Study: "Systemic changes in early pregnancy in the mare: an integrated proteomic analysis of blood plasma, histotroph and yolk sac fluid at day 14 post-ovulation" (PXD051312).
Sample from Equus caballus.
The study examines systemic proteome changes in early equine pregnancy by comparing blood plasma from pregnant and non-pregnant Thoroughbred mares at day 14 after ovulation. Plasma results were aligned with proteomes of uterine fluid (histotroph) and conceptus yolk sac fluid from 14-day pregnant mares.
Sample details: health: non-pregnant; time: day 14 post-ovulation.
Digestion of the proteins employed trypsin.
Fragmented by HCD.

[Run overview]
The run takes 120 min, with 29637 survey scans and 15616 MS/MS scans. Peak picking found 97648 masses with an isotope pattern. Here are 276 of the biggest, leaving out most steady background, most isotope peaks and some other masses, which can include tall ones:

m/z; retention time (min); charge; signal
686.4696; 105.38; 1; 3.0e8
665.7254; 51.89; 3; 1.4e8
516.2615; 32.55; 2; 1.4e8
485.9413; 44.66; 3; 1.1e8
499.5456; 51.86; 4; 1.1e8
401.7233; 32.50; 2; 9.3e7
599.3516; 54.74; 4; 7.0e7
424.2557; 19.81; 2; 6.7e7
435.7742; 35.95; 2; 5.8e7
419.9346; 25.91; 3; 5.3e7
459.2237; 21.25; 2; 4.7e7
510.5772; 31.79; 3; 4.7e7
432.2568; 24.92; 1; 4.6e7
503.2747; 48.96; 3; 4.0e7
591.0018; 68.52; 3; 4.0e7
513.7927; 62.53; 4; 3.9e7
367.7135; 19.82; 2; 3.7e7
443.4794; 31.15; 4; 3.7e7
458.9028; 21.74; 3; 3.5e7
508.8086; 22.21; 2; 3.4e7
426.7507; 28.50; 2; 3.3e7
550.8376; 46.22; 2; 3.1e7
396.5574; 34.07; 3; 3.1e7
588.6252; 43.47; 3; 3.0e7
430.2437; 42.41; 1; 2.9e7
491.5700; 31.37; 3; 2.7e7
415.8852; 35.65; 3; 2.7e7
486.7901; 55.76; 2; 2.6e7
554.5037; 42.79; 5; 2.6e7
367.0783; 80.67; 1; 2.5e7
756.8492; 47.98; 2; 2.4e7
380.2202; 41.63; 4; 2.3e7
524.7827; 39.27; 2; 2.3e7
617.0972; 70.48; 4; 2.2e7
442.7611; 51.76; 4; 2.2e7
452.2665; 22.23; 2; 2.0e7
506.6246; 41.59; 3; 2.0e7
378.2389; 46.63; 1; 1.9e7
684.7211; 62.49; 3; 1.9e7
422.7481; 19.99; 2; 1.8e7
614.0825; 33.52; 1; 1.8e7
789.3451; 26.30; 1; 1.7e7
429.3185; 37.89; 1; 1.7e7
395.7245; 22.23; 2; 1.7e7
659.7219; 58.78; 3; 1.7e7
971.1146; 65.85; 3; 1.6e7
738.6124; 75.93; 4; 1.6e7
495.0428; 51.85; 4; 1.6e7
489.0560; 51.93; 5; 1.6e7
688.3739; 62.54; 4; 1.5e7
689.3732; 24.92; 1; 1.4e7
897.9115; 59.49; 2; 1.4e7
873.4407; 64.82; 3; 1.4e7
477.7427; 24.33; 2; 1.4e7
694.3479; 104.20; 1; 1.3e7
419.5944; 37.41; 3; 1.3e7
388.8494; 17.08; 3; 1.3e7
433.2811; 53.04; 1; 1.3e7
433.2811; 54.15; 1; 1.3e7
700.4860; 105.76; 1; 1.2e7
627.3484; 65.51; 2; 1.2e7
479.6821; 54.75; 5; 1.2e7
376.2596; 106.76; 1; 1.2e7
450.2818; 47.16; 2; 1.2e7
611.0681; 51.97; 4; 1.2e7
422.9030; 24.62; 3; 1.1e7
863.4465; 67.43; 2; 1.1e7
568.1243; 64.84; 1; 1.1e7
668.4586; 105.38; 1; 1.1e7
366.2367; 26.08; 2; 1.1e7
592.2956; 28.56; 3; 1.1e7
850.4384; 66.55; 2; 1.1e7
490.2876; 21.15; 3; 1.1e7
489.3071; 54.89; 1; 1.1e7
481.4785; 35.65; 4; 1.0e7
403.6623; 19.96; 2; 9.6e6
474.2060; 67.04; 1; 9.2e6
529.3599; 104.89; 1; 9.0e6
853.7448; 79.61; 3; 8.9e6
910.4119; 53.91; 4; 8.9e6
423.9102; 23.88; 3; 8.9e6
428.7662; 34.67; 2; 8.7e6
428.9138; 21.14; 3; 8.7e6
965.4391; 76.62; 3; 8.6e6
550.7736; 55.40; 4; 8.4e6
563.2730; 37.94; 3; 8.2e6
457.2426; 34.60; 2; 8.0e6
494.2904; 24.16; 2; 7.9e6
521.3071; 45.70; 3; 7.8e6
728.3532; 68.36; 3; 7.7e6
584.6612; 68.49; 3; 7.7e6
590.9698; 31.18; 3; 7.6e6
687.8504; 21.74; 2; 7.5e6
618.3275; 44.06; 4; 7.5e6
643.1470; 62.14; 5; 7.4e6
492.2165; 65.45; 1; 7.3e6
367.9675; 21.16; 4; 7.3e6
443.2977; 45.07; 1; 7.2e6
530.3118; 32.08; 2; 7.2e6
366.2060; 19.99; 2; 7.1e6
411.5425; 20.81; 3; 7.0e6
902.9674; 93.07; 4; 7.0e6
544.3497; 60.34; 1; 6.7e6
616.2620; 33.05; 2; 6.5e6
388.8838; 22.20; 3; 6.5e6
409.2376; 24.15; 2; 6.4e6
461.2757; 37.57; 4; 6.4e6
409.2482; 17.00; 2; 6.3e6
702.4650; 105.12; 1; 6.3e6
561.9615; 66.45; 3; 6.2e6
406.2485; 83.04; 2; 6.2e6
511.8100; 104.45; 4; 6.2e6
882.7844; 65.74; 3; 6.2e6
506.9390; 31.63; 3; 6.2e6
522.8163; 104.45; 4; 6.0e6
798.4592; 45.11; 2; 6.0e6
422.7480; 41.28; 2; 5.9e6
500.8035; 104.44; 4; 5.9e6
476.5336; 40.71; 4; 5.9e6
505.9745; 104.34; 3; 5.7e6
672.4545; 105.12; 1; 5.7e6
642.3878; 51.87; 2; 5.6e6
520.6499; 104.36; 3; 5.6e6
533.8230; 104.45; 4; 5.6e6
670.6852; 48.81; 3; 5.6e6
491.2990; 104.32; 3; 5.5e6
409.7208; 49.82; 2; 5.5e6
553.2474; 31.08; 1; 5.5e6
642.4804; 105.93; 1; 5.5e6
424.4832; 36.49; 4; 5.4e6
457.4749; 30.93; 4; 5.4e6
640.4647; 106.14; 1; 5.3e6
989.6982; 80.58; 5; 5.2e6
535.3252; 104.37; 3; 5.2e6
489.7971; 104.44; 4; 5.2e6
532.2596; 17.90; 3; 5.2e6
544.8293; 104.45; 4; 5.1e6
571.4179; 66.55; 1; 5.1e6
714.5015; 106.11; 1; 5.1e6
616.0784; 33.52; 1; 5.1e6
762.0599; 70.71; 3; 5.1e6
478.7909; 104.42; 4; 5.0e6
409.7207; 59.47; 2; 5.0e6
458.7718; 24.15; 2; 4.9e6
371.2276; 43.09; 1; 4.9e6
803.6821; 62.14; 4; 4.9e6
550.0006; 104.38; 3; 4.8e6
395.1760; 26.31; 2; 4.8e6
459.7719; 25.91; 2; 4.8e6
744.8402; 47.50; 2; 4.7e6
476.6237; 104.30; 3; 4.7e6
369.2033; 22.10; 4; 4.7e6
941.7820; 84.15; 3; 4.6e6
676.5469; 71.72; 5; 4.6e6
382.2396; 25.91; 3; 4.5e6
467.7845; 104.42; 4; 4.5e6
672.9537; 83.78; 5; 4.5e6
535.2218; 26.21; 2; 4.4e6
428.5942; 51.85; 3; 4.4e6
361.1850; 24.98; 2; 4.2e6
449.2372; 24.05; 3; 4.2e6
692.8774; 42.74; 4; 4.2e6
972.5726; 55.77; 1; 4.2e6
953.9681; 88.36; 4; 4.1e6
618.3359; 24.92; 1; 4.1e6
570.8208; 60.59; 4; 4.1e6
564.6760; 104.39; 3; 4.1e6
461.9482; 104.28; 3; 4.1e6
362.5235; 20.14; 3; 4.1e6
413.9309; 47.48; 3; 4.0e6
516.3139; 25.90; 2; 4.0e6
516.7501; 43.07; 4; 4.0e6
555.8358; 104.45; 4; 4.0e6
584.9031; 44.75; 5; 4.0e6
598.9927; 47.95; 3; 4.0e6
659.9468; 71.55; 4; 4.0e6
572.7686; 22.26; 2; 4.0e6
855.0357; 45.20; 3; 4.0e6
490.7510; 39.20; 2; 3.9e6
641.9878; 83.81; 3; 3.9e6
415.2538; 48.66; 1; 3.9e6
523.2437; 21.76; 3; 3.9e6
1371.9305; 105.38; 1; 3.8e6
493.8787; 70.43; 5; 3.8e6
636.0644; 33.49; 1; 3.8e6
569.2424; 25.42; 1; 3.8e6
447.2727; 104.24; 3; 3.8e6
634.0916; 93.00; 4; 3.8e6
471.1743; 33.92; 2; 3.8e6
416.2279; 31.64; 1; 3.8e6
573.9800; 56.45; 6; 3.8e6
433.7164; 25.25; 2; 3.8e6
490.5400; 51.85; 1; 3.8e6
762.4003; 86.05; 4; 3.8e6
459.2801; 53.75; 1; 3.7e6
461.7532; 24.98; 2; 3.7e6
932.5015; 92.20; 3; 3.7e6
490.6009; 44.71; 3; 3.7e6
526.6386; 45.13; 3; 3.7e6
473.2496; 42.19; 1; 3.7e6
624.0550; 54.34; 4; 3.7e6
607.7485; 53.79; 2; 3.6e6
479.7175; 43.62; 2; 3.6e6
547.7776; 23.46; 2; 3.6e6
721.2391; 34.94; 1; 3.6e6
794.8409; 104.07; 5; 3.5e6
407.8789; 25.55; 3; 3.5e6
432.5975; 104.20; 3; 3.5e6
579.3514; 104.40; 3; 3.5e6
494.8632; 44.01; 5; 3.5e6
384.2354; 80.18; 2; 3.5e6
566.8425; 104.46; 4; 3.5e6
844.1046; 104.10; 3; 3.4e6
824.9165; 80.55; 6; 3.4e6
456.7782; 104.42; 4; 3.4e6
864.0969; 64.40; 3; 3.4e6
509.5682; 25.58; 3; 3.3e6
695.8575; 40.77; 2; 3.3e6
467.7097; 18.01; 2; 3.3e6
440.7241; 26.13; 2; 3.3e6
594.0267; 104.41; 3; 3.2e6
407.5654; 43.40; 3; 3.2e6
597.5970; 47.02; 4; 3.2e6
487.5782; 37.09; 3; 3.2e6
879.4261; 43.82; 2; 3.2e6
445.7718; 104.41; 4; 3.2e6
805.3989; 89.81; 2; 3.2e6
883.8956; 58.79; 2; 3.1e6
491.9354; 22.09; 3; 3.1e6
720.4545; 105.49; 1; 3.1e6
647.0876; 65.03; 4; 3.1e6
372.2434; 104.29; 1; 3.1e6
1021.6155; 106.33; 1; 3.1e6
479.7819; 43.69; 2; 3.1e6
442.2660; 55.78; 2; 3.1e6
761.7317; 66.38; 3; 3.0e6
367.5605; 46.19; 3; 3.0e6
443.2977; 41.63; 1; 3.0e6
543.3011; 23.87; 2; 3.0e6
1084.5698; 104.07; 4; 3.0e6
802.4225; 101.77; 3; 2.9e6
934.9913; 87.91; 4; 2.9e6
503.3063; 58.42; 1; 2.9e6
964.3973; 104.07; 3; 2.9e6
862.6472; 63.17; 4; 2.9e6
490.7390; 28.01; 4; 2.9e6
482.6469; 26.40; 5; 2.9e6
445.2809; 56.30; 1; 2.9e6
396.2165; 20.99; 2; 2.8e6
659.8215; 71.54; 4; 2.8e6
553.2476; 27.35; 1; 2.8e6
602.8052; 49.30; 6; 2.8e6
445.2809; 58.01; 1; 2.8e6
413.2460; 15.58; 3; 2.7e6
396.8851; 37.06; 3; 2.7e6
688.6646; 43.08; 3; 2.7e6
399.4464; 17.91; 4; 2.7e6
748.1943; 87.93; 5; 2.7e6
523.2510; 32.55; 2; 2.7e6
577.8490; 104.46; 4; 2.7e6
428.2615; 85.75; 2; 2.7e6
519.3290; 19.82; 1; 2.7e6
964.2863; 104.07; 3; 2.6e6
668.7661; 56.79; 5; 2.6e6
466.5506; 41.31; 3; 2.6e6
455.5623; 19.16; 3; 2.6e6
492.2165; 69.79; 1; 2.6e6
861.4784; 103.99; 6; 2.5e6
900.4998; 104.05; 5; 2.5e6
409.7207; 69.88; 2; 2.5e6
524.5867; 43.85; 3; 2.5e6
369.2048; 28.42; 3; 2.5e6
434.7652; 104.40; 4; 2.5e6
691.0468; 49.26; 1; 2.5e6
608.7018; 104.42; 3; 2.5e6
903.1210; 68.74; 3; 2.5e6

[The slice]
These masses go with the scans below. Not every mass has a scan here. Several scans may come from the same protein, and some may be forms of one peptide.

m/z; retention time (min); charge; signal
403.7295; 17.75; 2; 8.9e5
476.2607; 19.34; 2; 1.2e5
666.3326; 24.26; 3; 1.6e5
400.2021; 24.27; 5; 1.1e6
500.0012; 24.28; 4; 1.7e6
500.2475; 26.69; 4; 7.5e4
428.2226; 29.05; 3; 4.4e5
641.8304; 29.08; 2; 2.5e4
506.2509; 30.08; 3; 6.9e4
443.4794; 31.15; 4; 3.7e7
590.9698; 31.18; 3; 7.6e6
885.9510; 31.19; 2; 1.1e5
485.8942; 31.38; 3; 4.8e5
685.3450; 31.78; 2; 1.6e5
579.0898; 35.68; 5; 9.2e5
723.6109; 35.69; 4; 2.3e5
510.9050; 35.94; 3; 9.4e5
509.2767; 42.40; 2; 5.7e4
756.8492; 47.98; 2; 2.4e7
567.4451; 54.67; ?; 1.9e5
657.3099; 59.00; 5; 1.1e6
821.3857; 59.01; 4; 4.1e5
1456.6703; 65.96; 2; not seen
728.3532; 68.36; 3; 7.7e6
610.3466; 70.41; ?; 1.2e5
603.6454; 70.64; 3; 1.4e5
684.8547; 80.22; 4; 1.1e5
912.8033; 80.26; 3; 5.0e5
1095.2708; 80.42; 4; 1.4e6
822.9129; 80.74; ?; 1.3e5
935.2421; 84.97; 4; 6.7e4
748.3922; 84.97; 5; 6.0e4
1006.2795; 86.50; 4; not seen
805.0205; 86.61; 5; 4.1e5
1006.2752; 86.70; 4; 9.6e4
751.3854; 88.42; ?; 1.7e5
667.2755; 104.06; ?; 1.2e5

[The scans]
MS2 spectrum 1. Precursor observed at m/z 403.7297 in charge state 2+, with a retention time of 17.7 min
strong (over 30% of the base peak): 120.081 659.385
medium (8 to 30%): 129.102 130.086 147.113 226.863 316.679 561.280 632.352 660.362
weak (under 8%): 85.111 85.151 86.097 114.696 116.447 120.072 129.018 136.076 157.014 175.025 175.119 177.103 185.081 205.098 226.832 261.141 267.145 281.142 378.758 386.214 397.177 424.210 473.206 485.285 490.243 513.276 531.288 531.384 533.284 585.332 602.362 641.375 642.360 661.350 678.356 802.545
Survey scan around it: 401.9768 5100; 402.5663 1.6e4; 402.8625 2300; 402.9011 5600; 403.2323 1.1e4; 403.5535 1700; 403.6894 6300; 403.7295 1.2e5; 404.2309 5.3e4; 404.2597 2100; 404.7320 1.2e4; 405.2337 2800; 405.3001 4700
Match: FGERAVK
Confidence in the match: confident
Peaks accounted for: 120.081: imm F, 659.385: y6, 130.086: y1-NH3, 147.113: y1, 129.102: y1-H2O, 561.280: b5, 490.243: b4, 533.284: a5, 642.360: y6-NH3, 641.375: y6-H2O, 205.098: b2, 602.362: y5, 585.332: y5-NH3, 177.103: a2, 281.142: b5++

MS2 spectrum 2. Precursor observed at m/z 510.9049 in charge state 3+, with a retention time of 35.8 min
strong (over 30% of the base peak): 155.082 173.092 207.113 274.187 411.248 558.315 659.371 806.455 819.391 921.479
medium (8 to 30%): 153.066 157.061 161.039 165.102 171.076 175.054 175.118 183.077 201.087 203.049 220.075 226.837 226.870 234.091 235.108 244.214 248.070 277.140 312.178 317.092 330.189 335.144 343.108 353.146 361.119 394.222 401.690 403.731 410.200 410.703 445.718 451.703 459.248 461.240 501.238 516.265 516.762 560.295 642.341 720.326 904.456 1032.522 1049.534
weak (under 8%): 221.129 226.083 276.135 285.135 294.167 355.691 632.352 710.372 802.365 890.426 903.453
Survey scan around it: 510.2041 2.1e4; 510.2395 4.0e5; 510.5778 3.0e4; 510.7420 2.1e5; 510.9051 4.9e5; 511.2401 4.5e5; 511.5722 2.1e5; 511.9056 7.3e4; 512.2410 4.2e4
Match: C[Carbamidomethyl]SSFQN[Deamidated]FGERAVK
Confidence in the match: fairly confident
Peaks accounted for: 659.371: y6, 806.455: y7, 921.479: y8, 220.075: a2, 403.731: y7++, 248.070: b2, 317.092: b3-H2O, 516.762: y9-NH3++, 1049.534: y9, 516.265: y9-H2O++, 330.189: y6++, 1032.522: y9-NH3, 904.456: y8-NH3, 461.240: y8++, 903.453: y8-H2O

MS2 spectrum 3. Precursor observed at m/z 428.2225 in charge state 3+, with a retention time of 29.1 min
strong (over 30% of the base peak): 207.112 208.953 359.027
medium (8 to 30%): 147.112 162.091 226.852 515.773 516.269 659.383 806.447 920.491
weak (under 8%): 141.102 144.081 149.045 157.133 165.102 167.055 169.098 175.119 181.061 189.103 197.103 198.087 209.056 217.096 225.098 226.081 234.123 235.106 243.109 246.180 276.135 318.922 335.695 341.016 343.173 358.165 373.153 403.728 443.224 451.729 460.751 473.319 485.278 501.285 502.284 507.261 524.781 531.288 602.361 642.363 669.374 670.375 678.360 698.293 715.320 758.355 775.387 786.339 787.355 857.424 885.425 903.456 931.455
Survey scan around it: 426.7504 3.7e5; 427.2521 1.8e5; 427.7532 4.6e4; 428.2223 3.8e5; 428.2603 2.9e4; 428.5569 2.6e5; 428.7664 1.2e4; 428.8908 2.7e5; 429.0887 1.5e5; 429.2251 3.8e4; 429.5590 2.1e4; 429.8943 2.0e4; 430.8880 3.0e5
Compared with scan 1, the neutral mass is about 476.20 Da heavier. The peaks in common include scan 1's y1, y5 and y6.
Match: SFQNFGERAVK
Confidence in the match: confident
Peaks accounted for: 207.112: a2, 516.269: y9-NH3++, 659.383: y6, 147.112: y1, 515.773: y9-H2O++, 806.447: y7, 920.491: y8, 403.728: y7++, 460.751: y8++, 235.106: b2, 243.109: int QN, 524.781: y9++, 903.456: y8-NH3, 642.363: y6-NH3, 276.135: int FQ, 343.173: int GER, 473.319: y4, 246.180: y2, 217.096: b2-H2O, 602.361: y5

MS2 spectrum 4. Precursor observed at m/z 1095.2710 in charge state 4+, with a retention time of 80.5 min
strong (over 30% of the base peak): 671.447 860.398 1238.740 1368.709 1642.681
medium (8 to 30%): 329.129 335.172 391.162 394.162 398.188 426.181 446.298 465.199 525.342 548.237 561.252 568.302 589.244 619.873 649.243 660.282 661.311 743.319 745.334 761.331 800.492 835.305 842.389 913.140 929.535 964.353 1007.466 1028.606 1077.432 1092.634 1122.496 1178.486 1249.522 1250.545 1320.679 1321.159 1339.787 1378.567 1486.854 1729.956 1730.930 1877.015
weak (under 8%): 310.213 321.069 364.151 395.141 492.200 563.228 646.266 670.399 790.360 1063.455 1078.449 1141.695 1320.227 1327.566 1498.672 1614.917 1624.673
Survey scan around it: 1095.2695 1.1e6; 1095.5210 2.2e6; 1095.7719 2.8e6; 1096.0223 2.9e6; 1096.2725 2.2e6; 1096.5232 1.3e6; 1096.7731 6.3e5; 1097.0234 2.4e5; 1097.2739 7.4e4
Match: TYEATLEKC[Carbamidomethyl]C[Carbamidomethyl]AEADPPAC[Carbamidomethyl]YATVFDQFTPLVEEPKSLVK
Confidence in the match: fairly confident
Peaks accounted for: 1238.740: y11, 1642.681: b14, 671.447: y6, 1368.709: y24++, 929.535: y8, 1339.787: y12, 619.873: y11++, 394.162: b3, 1028.606: y9, 391.162: int FDQ, 525.342: int PKSLV, 660.282: int PPAC[Carbamidomethyl]YA, 1877.015: y16, 426.181: int PPAC[Carbamidomethyl], 800.492: y7, 1486.854: y13, 329.129: int PAC[Carbamidomethyl], 465.199: b4, 446.298: y4, 548.237: b5-H2O, 568.302: int PLVEE, 589.244: int PPAC[Carbamidomethyl]Y, 1729.956: y15, 1614.917: y14, 790.360: b7-H2O, 395.141: int AC[Carbamidomethyl]Y, 1624.673: b14-H2O, 1141.695: y10, 670.399: y12++, 310.213: int PLV, 364.151: int YEA, 1327.566: b11, 563.228: int PAC[Carbamidomethyl]YA, 321.069: int C[Carbamidomethyl]C[Carbamidomethyl]

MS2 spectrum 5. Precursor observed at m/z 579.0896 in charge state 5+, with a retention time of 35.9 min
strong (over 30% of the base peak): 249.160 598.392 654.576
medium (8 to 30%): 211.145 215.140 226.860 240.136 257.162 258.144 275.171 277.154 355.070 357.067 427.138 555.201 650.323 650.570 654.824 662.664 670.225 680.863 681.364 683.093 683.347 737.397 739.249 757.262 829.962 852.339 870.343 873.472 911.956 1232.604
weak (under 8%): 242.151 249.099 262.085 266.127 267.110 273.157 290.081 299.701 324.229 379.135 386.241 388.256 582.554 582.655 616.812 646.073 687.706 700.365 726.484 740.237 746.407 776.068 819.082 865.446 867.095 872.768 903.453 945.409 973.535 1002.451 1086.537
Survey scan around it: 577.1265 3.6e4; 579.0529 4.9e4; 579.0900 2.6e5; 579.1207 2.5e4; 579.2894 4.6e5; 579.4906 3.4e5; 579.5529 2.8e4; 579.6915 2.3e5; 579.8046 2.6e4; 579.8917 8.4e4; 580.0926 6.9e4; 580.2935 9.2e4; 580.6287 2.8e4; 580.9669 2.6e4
Match: YIC[Carbamidomethyl]EHQDSISGKLKAC[Carbamidomethyl]C[Carbamidomethyl]DKPLLQK
Confidence in the match: confident
Peaks accounted for: 249.160: a2, 598.392: y5, 258.144: y2-NH3, 873.472: y15++, 427.138: int C[Carbamidomethyl]EH, 257.162: y2-H2O, 277.154: b2, 275.171: y2, 681.364: y11++ M+1, 1232.604: y10, 680.863: y11++, 829.962: y14++, 555.201: int C[Carbamidomethyl]EHQ, 737.397: y12++, 388.256: y3, 726.484: y6, 386.241: int ISGK, 273.157: int SGK, 582.655: y15+++, 299.701: y5++, 616.812: y10++, 324.229: int PLL, 819.082: y21+++, 776.068: y20+++, 973.535: y17++, 687.706: y18+++

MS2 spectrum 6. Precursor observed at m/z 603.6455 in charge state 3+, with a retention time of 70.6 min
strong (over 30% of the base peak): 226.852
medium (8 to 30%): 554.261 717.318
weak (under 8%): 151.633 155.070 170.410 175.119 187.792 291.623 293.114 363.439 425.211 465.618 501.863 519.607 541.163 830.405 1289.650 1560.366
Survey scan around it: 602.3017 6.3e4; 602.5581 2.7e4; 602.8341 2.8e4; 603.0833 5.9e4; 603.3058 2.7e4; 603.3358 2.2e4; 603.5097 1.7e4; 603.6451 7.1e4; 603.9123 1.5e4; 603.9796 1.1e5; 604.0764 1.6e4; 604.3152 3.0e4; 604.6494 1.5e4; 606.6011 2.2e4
Match: AKDVFLGTFLYEYSR
Confidence in the match: fairly confident
Peaks accounted for: 717.318: y5, 554.261: y4, 830.405: y6, 425.211: y3, 175.119: y1

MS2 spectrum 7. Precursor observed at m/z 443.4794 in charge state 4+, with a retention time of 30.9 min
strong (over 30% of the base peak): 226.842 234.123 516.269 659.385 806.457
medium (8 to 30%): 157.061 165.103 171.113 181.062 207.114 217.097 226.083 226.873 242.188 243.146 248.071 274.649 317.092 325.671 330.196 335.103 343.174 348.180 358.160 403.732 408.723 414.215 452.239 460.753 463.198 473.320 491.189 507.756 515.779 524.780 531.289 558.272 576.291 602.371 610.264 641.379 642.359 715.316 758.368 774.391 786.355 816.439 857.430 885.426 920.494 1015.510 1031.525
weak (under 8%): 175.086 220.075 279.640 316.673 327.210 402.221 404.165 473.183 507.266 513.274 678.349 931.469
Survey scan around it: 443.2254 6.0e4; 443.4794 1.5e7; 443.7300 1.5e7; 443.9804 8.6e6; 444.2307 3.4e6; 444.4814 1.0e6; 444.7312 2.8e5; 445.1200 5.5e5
Relative to scan 3, the neutral mass is about 488.24 Da heavier. The peaks in common include that scan's y4, y5, y6, y7, y7++, y8, y8++ and y9++.
Match: LKC[Carbamidomethyl]SSFQNFGERAVK
Confidence in the match: confident
Peaks accounted for: 659.385: y6, 516.269: y9-NH3++, 806.457: y7, 403.732: y7++, 460.753: y8++, 920.494: y8, 330.196: y6++, 248.071: int C[Carbamidomethyl]S, 515.779: y9-H2O++, 335.103: int C[Carbamidomethyl]SS, 642.359: y6-NH3, 473.320: y4, 317.092: int C[Carbamidomethyl]SS-H2O, 242.188: b2, 343.174: int GER, 524.780: y9++, 1031.525: y9-NH3, 602.371: y5, 452.239: y8-NH3++, 641.379: y6-H2O, 558.272: b5-H2O, 171.113: int AV, 463.198: int KC[Carbamidomethyl]SS, 576.291: b5, 220.075: int C[Carbamidomethyl]S-CO, 279.640: b5-H2O++, 402.221: b3

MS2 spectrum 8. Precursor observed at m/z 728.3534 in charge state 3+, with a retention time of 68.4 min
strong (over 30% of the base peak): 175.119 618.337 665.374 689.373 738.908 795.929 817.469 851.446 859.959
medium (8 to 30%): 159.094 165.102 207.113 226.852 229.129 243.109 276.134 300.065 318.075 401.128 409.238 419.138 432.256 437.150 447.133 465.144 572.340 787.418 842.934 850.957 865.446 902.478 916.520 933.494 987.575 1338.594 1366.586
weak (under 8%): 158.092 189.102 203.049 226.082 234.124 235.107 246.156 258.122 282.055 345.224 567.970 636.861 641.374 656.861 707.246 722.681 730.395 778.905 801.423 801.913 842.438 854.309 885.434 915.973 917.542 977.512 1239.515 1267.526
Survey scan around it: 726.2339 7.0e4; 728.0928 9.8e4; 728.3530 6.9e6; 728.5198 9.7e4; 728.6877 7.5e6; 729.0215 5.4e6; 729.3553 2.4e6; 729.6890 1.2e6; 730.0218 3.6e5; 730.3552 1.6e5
Match: C[Pyro-carbamidomethyl]SSFQNFGERAVKAWSVAR
Confidence in the match: leaning
Peaks accounted for: 795.929: y14++, 859.959: y15++, 689.373: y6, 851.446: y15-NH3++, 738.908: y13++, 665.374: y12++, 817.469: y7, 175.119: y1, 618.337: y5, 432.256: y4, 207.113: int SF-CO, 300.065: b3-H2O, 447.133: b4-H2O, 787.418: y14-NH3++, 572.340: y10++, 276.134: int FQ, 933.494: y16++, 437.150: a4, 465.144: b4, 987.575: y9, 159.094: imm W, 1366.586: b12, 229.129: y2-NH3, 1338.594: a12, 409.238: y7++, 850.957: y15-H2O++, 243.109: int QN, 318.075: b3, 203.049: a2, 730.395: y13-NH3++, 1267.526: b11, 722.681: p-NH3+++, 235.107: int SF, 246.156: y2, 656.861: y12-NH3++, 158.092: y1-NH3, 345.224: y3, 258.122: int AW, 636.861: y11++, 854.309: b7, 1239.515: a11, 707.246: b6

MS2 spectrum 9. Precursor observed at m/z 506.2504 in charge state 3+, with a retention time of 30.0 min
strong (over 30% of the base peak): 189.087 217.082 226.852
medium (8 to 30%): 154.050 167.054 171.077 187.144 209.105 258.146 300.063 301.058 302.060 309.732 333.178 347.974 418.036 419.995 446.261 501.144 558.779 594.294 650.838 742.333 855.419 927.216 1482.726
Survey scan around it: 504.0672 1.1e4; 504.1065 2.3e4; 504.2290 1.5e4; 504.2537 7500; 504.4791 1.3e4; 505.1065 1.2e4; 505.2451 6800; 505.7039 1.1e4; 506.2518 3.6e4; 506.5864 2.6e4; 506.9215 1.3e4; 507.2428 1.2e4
Match: SEIAHRFN[Deamidated]DLGEK
Confidence in the match: leaning
Peaks accounted for: 189.087: a2, 217.082: b2, 594.294: y10++, 650.838: y11++, 446.261: y4, 333.178: y3, 558.779: y9++, 258.146: y2-H2O

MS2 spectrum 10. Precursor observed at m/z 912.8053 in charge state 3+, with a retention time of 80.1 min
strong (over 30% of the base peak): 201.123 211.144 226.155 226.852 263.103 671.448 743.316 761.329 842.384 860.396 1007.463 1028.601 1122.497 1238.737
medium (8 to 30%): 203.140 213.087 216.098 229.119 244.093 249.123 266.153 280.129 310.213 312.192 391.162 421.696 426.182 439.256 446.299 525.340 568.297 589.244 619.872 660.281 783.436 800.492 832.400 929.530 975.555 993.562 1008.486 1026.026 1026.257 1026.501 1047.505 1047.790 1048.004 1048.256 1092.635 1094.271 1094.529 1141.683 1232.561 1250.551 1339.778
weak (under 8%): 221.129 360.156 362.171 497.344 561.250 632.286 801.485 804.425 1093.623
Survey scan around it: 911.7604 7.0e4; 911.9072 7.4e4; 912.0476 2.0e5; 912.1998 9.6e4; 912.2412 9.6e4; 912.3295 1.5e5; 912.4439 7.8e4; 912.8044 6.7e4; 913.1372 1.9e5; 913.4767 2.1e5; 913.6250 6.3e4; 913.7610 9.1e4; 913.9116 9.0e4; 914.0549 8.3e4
Relative to scan 4, the neutral mass is about 1641.66 Da lighter. Recurring here: that scan's y6, y7, y8, y9, y10, y11, y11++ and y12.
Match: PPAC[Carbamidomethyl]YATVFDQFTPLVEEPKSLVK
Confidence in the match: confident
Peaks accounted for: 1238.737: y11, 860.396: b8, 671.448: y6, 1122.497: b10, 211.144: int PL, 761.329: b7, 226.155: int PK, 263.103: int FD, 201.123: int TV, 743.316: b7-H2O, 1028.601: y9, 842.384: b8-H2O, 1007.463: b9, 929.530: y8, 619.872: y11++, 660.281: b6, 1250.551: b11, 525.340: int PKSLV, 1339.778: y12, 391.162: int FDQ, 244.093: int DQ, 568.297: int PLVEE, 216.098: int DQ-CO, 266.153: b3, 310.213: int PLV, 426.182: b4, 589.244: b5, 800.492: y7, 446.299: y4, 249.123: int FT, 832.400: a8, 1141.683: y10, 439.256: int PLVE, 229.119: int VE, 312.192: int TPL, 362.171: int VFD, 221.129: int FT-CO, 632.286: a6, 561.250: a5

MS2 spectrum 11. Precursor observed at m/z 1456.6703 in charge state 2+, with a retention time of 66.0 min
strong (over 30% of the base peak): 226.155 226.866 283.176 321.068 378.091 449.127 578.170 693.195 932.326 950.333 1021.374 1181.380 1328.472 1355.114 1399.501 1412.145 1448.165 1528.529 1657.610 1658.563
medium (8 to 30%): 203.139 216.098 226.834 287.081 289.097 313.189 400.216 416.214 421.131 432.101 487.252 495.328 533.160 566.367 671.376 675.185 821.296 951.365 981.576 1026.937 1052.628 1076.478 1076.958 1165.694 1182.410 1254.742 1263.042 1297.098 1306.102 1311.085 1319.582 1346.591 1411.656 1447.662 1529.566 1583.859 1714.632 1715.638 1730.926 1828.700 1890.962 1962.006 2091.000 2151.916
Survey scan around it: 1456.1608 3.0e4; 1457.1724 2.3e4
Match: C[Carbamidomethyl]C[Carbamidomethyl]GAEDKEAC[Carbamidomethyl]FAEEGPKLVASSQLALA picked at isotope +1
Confidence in the match: confident
Peaks accounted for: 378.091: b3, 226.155: int PK, 693.195: b6, 1021.374: b9, 1657.610: b14, 449.127: b4, 321.068: b2, 1448.165: p-NH3++ M+1, 950.333: b8, 1412.145: b26++ M+1, 578.170: b5, 932.326: b8-H2O, 1528.529: b13, 1399.501: b12, 1328.472: b11, 1355.114: b25++, 283.176: int GPK, 1715.638: b15 M+1, 1447.662: p-NH3++, 1263.042: b23++, 1411.656: b26++, 216.098: int SQ, 1076.478: b19++, 2151.916: b19, 289.097: int C[Carbamidomethyl]GA, 1319.582: b24++, 1311.085: b24-NH3++, 821.296: b7, 421.131: a4, 1714.632: b15, 1346.591: b25-NH3++, 1962.006: y19, 1254.742: y13, 1583.859: y16, 1890.962: y18, 400.216: int SQLA, 1730.926: y17, 1026.937: b18++, 203.139: y2, 416.214: int SSQL, 313.189: int QLA, 671.376: y7-H2O, 675.185: b6-H2O

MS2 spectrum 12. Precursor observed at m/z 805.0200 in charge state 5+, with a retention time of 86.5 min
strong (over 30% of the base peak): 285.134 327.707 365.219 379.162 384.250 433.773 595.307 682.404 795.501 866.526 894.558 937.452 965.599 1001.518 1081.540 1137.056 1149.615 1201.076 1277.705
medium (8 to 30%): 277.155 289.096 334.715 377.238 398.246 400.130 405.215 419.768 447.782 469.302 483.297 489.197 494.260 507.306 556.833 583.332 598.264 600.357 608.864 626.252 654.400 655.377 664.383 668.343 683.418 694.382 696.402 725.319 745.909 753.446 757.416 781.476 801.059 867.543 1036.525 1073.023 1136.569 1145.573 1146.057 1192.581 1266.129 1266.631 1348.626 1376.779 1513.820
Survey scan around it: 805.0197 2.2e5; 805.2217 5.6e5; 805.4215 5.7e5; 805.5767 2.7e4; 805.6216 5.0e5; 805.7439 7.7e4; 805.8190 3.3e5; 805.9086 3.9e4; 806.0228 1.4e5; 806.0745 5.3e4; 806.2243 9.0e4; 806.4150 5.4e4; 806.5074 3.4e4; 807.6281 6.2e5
Match: HFKGLVLVAFSQYLQQC[Carbamidomethyl]PFEDHVKLVNEVTEFAK
Confidence in the match: confident
Peaks accounted for: 1001.518: y17++, 937.452: y8, 682.404: b6, 1081.540: y18++, 365.219: y3, 795.501: b7, 595.307: y5, 1277.705: y11, 285.134: b2, 1149.615: y10, 1201.076: y20-NH3++, 379.162: int SQY, 1137.056: y19-NH3++, 965.599: b9, 894.558: b8, 1036.525: y9, 664.383: b12++, 398.246: b7++, 483.297: b9++, 447.782: b8++, 1266.631: y21++ M+1, 745.909: b13++, 694.382: y6, 655.377: b12-H2O++, 626.252: int PFEDH, 1145.573: y19++, 583.332: b5, 405.215: int QYL, 1136.569: y19-H2O++, 600.357: b11++, 1073.023: y18-NH3++, 1376.779: y12, 489.197: int PFED, 556.833: b10++, 757.416: y13++, 494.260: y4, 1513.820: y13, 277.155: int YL, 289.096: int QC[Carbamidomethyl], 1266.129: y21++

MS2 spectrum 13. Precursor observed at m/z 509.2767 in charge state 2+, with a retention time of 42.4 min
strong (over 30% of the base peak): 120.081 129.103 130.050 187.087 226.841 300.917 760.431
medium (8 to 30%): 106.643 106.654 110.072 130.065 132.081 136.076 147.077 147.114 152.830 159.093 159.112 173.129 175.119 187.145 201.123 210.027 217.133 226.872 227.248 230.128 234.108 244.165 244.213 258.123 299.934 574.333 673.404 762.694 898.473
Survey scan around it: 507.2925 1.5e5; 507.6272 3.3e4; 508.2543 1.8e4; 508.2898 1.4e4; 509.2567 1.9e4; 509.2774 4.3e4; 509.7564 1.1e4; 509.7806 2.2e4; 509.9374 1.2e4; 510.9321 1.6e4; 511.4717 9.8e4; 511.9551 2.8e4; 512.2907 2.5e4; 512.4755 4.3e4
Match: AWSVARLSQ
Confidence in the match: confident
Peaks accounted for: 760.431: y7, 130.050: y1-NH3, 230.128: a2, 574.333: y5, 673.404: y6, 258.123: b2, 147.077: y1, 234.108: y2, 159.093: imm W

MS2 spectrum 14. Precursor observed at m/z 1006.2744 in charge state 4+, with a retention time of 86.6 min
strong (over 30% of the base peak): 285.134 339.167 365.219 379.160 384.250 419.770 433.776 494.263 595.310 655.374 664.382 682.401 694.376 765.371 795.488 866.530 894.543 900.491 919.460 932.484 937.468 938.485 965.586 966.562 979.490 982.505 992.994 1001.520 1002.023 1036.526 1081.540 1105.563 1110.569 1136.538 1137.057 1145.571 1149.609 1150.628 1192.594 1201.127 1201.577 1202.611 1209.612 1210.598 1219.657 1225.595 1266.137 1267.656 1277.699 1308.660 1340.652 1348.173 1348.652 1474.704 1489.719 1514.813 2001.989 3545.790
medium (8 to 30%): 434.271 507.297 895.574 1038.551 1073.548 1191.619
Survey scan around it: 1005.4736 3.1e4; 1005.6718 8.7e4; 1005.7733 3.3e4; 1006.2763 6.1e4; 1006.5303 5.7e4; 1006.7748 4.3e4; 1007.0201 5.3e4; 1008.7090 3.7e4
Match: HFKGLVLVAFSQYLQQC[Carbamidomethyl]PFEDHVKLVNEVTEFAK picked at isotope +1
Confidence in the match: confident
Peaks accounted for: 1002.023: b17-NH3++, 1081.540: y18++, 1001.520: y17++, 1277.699: y11, 965.586: b9, 795.488: b7, 1149.609: y10, 1036.526: y9, 894.543: b8, 937.468: y8, 595.310: y5, 682.401: b6, 285.134: b2, 365.219: y3, 655.374: b12-H2O++, 1136.538: y19-H2O++, 1137.057: y19-NH3++, 1266.137: y21++, 992.994: y17-NH3++, 664.382: b12++, 379.160: int SQY, 1145.571: y19++, 494.263: y4, 694.376: y6, 1209.612: y20++, 2001.989: y17, 919.460: y8-H2O

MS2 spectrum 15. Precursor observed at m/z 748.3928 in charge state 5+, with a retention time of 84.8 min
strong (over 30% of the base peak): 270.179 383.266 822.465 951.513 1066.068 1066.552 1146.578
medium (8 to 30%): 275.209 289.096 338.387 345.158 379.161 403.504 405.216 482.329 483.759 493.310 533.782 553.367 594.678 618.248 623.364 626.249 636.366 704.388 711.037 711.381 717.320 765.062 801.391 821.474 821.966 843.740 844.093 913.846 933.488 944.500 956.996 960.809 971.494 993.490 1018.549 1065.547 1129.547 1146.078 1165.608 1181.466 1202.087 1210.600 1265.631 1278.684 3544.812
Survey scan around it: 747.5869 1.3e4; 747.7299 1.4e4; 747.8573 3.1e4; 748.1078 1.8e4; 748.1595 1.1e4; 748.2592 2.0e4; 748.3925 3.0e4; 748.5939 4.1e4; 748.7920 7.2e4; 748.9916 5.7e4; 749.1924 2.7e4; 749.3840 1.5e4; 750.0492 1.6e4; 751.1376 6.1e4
Match: GLVLVAFSQYLQQC[Carbamidomethyl]PFEDHVKLVN[Deamidated]EVTEFAKK
Confidence in the match: fairly confident
Peaks accounted for: 1066.552: y9, 270.179: b3, 1066.068: y18++, 383.266: b4, 1146.578: y19++ M+1, 951.513: y8, 822.465: y7, 379.161: int SQY, 1165.608: y10, 1146.078: y19++, 1278.684: y11, 711.037: y18+++, 405.216: int QYL, 553.367: b6, 1265.631: y21-NH3++, 933.488: y8-H2O, 493.310: y4, 821.966: y14++, 482.329: b5, 275.209: y2, 533.782: y9++, 289.096: int QC[Carbamidomethyl]

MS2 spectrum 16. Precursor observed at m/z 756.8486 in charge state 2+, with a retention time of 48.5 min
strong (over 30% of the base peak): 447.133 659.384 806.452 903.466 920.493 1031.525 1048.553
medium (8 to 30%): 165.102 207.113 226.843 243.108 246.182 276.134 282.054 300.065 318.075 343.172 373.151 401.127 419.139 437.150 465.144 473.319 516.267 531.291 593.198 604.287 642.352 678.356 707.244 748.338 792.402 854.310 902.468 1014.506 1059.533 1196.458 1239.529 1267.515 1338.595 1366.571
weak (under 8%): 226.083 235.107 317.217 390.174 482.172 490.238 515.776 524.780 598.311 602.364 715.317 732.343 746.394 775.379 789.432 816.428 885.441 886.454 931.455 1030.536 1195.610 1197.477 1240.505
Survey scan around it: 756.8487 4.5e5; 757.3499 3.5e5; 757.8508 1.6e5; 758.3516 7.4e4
Against scan 3, this peptide measures about 230.04 Da heavier. Shared peaks include scan 3's y2, y4, y5, y6, y7, y8 and y9++. Moved by the same mass: scan 3's b2 to 465.144 (b4 here).
Match: C[Pyro-carbamidomethyl]SSFQNFGERAVK
Confidence in the match: leaning
Peaks accounted for: 920.493: y8, 659.384: y6, 806.452: y7, 1031.525: y9-NH3, 1048.553: y9, 447.133: b4-H2O, 903.466: y8-NH3, 300.065: b3-H2O, 465.144: b4, 276.134: int FQ, 207.113: int SF-CO, 1338.595: a12, 473.319: y4, 437.150: a4, 318.075: b3, 1267.515: b11, 748.338: p-NH3++, 516.267: y9-NH3++, 1366.571: b12, 246.182: y2, 642.352: y6-NH3, 243.108: int QN, 593.198: b5, 707.244: b6, 343.172: int GER, 854.310: b7, 789.432: y7-NH3, 602.364: y5, 515.776: y9-H2O++, 524.780: y9++, 1030.536: y9-H2O, 235.107: int SF, 1195.610: y10, 317.217: y3, 490.238: int FGER, 598.311: y10++, 390.174: int FQN

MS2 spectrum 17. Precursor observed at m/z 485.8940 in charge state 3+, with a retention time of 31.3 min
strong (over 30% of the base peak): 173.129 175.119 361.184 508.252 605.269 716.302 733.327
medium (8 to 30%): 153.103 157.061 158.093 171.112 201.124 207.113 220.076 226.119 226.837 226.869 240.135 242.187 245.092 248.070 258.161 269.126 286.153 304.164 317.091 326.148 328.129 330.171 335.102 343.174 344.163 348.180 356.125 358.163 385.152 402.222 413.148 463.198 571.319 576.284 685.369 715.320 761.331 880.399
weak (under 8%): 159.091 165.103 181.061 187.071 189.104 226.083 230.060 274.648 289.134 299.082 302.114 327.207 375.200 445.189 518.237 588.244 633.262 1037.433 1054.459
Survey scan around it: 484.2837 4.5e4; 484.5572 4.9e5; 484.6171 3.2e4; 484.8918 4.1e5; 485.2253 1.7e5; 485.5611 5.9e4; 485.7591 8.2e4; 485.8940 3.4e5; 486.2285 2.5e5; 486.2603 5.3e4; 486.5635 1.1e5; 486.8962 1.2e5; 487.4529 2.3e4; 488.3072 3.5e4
Compared with scan 7, the neutral mass is about 315.23 Da lighter. The peaks in common include that scan's b2, b3 and b5. Shifted by that mass: scan 7's y8 to 605.269 (y5 here).
Match: LKC[Carbamidomethyl]SSFQN[Ammonia-loss]FGER
Confidence in the match: leaning
Peaks accounted for: 733.327: y6, 716.302: y6-NH3, 175.119: y1, 605.269: y5, 361.184: y3, 508.252: y4, 317.091: int C[Carbamidomethyl]SS-H2O, 304.164: y2, 286.153: y2-H2O, 158.093: y1-NH3, 335.102: int C[Carbamidomethyl]SS, 343.174: y3-H2O, 248.070: int C[Carbamidomethyl]S, 242.187: b2, 402.222: b3, 220.076: int C[Carbamidomethyl]S-CO, 358.163: y6-H2O++, 463.198: int KC[Carbamidomethyl]SS, 715.320: y6-H2O, 880.399: y7, 576.284: b5, 245.092: int N[Ammonia-loss]F, 588.244: y5-NH3, 230.060: int C[Carbamidomethyl]S-H2O, 187.071: int GE, 1037.433: y9-NH3, 226.083: int QN[Ammonia-loss], 1054.459: y9, 289.134: int KC[Carbamidomethyl], 302.114: int N[Ammonia-loss]FG

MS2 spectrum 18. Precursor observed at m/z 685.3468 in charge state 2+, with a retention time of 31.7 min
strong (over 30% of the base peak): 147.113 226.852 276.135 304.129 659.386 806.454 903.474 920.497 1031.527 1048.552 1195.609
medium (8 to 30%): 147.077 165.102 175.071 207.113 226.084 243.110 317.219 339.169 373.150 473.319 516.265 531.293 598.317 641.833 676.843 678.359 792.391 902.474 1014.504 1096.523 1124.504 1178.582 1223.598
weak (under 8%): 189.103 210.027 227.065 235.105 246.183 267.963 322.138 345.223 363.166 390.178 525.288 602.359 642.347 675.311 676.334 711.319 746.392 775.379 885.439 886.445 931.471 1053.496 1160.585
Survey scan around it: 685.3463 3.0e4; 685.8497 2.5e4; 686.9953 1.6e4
Relative to scan 3, the neutral mass is about 87.03 Da heavier. Shared peaks include scan 3's y1, y2, y4, y5, y6, y7 and y8. Shifted by that mass: that scan's b2 to 322.138 (b3 here).
Match: SSFQNFGERAVK
Confidence in the match: confident
Peaks accounted for: 920.497: y8, 659.386: y6, 806.454: y7, 1048.552: y9, 276.135: int FQ, 147.113: y1, 304.129: b3-H2O, 1031.527: y9-NH3, 903.474: y8-NH3, 1195.609: y10, 147.077: a2, 175.071: b2, 473.319: y4, 598.317: y10++, 516.265: y9-NH3++, 676.843: p-NH3++, 902.474: y8-H2O, 243.110: int QN, 1124.504: b10, 1096.523: a10, 1178.582: y10-NH3, 317.219: y3, 641.833: y11++, 1223.598: b11, 322.138: b3, 642.347: y6-NH3, 246.183: y2, 711.319: b6, 602.359: y5, 676.334: p-H2O++, 390.178: int FQN, 363.166: int SFQ

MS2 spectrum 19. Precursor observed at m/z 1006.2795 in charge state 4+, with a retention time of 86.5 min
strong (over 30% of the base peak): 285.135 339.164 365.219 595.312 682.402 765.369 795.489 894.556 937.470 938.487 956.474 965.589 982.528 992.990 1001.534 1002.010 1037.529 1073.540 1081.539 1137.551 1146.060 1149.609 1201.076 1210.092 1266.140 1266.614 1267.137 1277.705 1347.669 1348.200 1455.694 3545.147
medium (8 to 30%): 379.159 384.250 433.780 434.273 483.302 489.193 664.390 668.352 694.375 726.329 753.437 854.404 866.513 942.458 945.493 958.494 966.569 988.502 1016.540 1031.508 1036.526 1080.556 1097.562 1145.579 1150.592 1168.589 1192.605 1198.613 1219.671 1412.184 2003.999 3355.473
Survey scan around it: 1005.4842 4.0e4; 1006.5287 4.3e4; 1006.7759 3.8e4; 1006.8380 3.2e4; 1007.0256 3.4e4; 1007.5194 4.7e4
Match: HFKGLVLVAFSQYLQQC[Carbamidomethyl]PFEDHVKLVNEVTEFAK picked at isotope +1
Confidence in the match: leaning
Competing matches: HFKGLVLVAFSQYLQQ[Deamidated]C[Carbamidomethyl]PFEDHVKLVNEVTEFAK - doubtful; HFKGLVLVAFSQ[Deamidated]YLQQC[Carbamidomethyl]PFEDHVKLVNEVTEFAK - doubtful; HFKGLVLVAFSQYLQ[Deamidated]QC[Carbamidomethyl]PFEDHVKLVNEVTEFAK - doubtful
The 1 Da shift has two readings: isotope or deamidation.
Peaks accounted for, assuming the first: 1002.010: b17-NH3++, 1001.534: y17++, 965.589: b9, 1201.076: y20-NH3++, 595.312: y5, 992.990: y17-NH3++, 1347.669: y22++, 365.219: y3, 682.402: b6, 795.489: b7, 894.556: b8, 285.135: b2, 1277.705: y11, 1149.609: y10, 1081.539: y18++, 937.470: y8, 1037.529: y9 M+1, 1266.140: y21++, 1145.579: y19++, 664.390: b12++, 483.302: b9++, 694.375: y6, 379.159: int SQY, 1036.526: y9

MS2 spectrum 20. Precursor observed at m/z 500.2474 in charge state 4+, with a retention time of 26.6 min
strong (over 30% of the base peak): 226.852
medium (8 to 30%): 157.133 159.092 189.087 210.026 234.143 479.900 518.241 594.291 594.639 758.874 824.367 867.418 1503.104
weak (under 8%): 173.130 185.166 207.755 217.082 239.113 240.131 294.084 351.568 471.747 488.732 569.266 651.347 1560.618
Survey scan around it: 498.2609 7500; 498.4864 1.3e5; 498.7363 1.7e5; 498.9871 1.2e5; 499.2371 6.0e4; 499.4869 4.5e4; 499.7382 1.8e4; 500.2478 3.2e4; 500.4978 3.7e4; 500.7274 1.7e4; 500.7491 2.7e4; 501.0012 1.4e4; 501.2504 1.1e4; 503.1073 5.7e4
Match: DTHKSEIAHRFN[Deamidated]DLGEK
Confidence in the match: leaning
Peaks accounted for: 594.291: y10++, 518.241: b13+++, 189.087: a2, 758.874: y13++, 594.639: y15+++, 479.900: b12+++, 217.082: b2, 569.266: b5

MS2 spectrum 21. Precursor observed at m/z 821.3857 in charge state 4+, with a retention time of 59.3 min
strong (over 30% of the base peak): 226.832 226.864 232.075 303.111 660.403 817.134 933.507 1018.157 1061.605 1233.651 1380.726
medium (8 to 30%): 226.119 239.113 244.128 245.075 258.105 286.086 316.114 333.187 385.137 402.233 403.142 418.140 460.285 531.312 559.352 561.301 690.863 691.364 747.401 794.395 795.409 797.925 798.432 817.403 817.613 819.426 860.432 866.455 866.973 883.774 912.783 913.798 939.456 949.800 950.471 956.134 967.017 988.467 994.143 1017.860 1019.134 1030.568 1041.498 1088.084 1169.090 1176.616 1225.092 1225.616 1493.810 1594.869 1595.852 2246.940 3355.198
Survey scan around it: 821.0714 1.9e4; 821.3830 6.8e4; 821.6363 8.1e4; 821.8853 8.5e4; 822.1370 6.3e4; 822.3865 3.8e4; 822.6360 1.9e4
Match: C[Carbamidomethyl]AADESAENC[Carbamidomethyl]DKSLHTLFGDKLC[Carbamidomethyl]TVATLR
Confidence in the match: confident
Peaks accounted for: 232.075: b2, 303.111: b3, 933.507: y8, 1380.726: y12, 817.134: p-NH3++++, 1233.651: y11, 660.403: y6, 1061.605: y9, 866.455: y15++, 912.783: y24+++, 559.352: y5, 994.143: y26+++, 798.432: y14++ M+1, 418.140: b4, 1594.869: y14, 460.285: y4, 797.925: y14++, 1041.498: y28+++, 316.114: int ADE, 1030.568: y18++, 883.774: y23+++, 1493.810: y13, 239.113: int HT, 531.312: y9++, 245.075: int DE, 403.142: int ADES, 1088.084: y19++, 691.364: y12++ M+1, 690.863: y12++, 244.128: int DK, 747.401: y13++, 258.105: int AAD

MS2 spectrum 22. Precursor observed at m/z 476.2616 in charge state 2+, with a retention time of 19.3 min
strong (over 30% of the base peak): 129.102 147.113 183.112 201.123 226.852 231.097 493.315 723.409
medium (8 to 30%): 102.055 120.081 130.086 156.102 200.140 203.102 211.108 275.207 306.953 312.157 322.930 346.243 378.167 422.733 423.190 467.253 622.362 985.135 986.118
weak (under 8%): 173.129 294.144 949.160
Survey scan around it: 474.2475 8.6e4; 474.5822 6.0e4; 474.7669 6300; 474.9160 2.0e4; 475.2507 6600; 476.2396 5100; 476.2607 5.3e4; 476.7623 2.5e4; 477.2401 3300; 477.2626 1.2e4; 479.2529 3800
Match: EVTEFAKK
Confidence in the match: confident
Peaks accounted for: 129.102: y1-H2O, 201.123: a2, 723.409: y6, 147.113: y1, 493.315: y4, 231.097: int TE, 275.207: y2, 102.055: a1, 130.086: y1-NH3, 200.140: int AK, 346.243: y3, 378.167: int TEF, 467.253: p-H2O++, 203.102: int TE-CO, 312.157: b3-H2O, 120.081: imm F, 622.362: y5, 211.108: b2-H2O

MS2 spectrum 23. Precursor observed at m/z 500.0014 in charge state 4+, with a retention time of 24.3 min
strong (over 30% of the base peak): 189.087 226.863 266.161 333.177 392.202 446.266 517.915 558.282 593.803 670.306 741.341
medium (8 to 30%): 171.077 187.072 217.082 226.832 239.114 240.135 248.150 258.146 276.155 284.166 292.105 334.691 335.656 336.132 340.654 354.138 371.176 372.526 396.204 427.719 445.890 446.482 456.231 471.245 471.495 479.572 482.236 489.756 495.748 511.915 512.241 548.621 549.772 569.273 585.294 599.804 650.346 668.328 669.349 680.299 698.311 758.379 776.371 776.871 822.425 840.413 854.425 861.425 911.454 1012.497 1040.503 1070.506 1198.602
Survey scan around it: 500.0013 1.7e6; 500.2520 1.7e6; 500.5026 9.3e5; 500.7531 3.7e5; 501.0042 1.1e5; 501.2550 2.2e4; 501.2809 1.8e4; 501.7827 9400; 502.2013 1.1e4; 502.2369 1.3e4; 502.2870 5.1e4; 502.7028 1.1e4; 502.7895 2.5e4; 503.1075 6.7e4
Match: DTHKSEIAHRFNDLGEK
Confidence in the match: confident
Peaks accounted for: 593.803: y10++, 333.177: y3, 189.087: a2, 558.282: y9++, 446.266: y4, 517.915: b13+++, 266.161: int HK, 354.138: b3, 258.146: y2-H2O, 822.425: y14++, 758.379: y13++, 482.236: b4, 217.082: b2, 680.299: b6-H2O, 471.245: y16++++, 698.311: b6, 776.871: b13++ M+1, 187.072: int GE, 479.572: b12+++, 569.273: b5, 276.155: y2, 650.346: y11++, 372.526: y9+++, 239.114: int TH, 776.371: b13++, 336.132: b3-H2O, 471.495: y16++++ M+1, 495.748: p-NH3++++, 396.204: y10+++, 861.425: b15++, 549.772: y9-NH3++, 489.756: y8++, 585.294: y10-NH3++, 548.621: y14+++, 340.654: b6-H2O++

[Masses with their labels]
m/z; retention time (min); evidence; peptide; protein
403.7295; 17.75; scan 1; FGERAVK; ALB
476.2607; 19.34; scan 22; EVTEFAKK; ALB
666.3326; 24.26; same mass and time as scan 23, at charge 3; DTHKSEIAHRFNDLGEK; ALB
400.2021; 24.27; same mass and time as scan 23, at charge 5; DTHKSEIAHRFNDLGEK; ALB
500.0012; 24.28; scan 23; DTHKSEIAHRFNDLGEK; ALB
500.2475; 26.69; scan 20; DTHKSEIAHRFN[Deamidated]DLGEK (uncertain); ALB, if the peptide is right
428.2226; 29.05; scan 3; SFQNFGERAVK; ALB
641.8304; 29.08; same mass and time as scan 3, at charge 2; SFQNFGERAVK; ALB
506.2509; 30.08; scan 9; SEIAHRFN[Deamidated]DLGEK (uncertain); ALB, if the peptide is right
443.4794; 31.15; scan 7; LKC[Carbamidomethyl]SSFQNFGERAVK; ALB
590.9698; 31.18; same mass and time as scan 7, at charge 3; LKC[Carbamidomethyl]SSFQNFGERAVK; ALB
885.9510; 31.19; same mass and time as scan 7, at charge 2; LKC[Carbamidomethyl]SSFQNFGERAVK; ALB
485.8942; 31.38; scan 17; LKC[Carbamidomethyl]SSFQN[Ammonia-loss]FGER (uncertain); ALB, if the peptide is right
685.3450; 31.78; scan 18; SSFQNFGERAVK; ALB
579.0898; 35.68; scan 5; YIC[Carbamidomethyl]EHQDSISGKLKAC[Carbamidomethyl]C[Carbamidomethyl]DKPLLQK; ALB
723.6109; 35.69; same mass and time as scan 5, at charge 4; YIC[Carbamidomethyl]EHQDSISGKLKAC[Carbamidomethyl]C[Carbamidomethyl]DKPLLQK; ALB
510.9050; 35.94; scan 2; C[Carbamidomethyl]SSFQN[Deamidated]FGERAVK; ALB
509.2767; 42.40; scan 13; AWSVARLSQ; ALB
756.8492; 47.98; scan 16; C[Pyro-carbamidomethyl]SSFQNFGERAVK (uncertain); ALB, if the peptide is right
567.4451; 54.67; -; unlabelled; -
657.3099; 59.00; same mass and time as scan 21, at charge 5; C[Carbamidomethyl]AADESAENC[Carbamidomethyl]DKSLHTLFGDKLC[Carbamidomethyl]TVATLR; ALB
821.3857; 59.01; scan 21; C[Carbamidomethyl]AADESAENC[Carbamidomethyl]DKSLHTLFGDKLC[Carbamidomethyl]TVATLR; ALB
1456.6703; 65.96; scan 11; C[Carbamidomethyl]C[Carbamidomethyl]GAEDKEAC[Carbamidomethyl]FAEEGPKLVASSQLALA picked at isotope +1; a variant or close relative of ALB
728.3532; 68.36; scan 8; C[Pyro-carbamidomethyl]SSFQNFGERAVKAWSVAR (uncertain); ALB, if the peptide is right
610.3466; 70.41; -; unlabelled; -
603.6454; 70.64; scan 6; AKDVFLGTFLYEYSR; ALB
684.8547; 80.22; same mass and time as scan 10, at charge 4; PPAC[Carbamidomethyl]YATVFDQFTPLVEEPKSLVK; a variant or close relative of ALB
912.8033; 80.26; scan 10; PPAC[Carbamidomethyl]YATVFDQFTPLVEEPKSLVK; a variant or close relative of ALB
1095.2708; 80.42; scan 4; TYEATLEKC[Carbamidomethyl]C[Carbamidomethyl]AEADPPAC[Carbamidomethyl]YATVFDQFTPLVEEPKSLVK; a variant or close relative of ALB
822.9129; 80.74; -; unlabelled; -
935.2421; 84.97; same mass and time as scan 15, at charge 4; GLVLVAFSQYLQQC[Carbamidomethyl]PFEDHVKLVN[Deamidated]EVTEFAKK; ALB
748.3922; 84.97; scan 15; GLVLVAFSQYLQQC[Carbamidomethyl]PFEDHVKLVN[Deamidated]EVTEFAKK; ALB
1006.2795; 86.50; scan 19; HFKGLVLVAFSQYLQQC[Carbamidomethyl]PFEDHVKLVNEVTEFAK picked at isotope +1 (uncertain); ALB
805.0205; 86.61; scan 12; HFKGLVLVAFSQYLQQC[Carbamidomethyl]PFEDHVKLVNEVTEFAK; ALB
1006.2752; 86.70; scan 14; HFKGLVLVAFSQYLQQC[Carbamidomethyl]PFEDHVKLVNEVTEFAK picked at isotope +1; ALB
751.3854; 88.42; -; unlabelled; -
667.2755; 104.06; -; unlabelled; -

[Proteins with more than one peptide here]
- Scans 1, 2, 3, 4, 5, 6, 7, 10, 11, 12, 13, 14, 15, 18, 19, 21, 22 and 23: 16 peptides of Albumin (ALB, P35747) or of its close relatives. Scans 8, 9, 16, 17 and 20 may belong here too.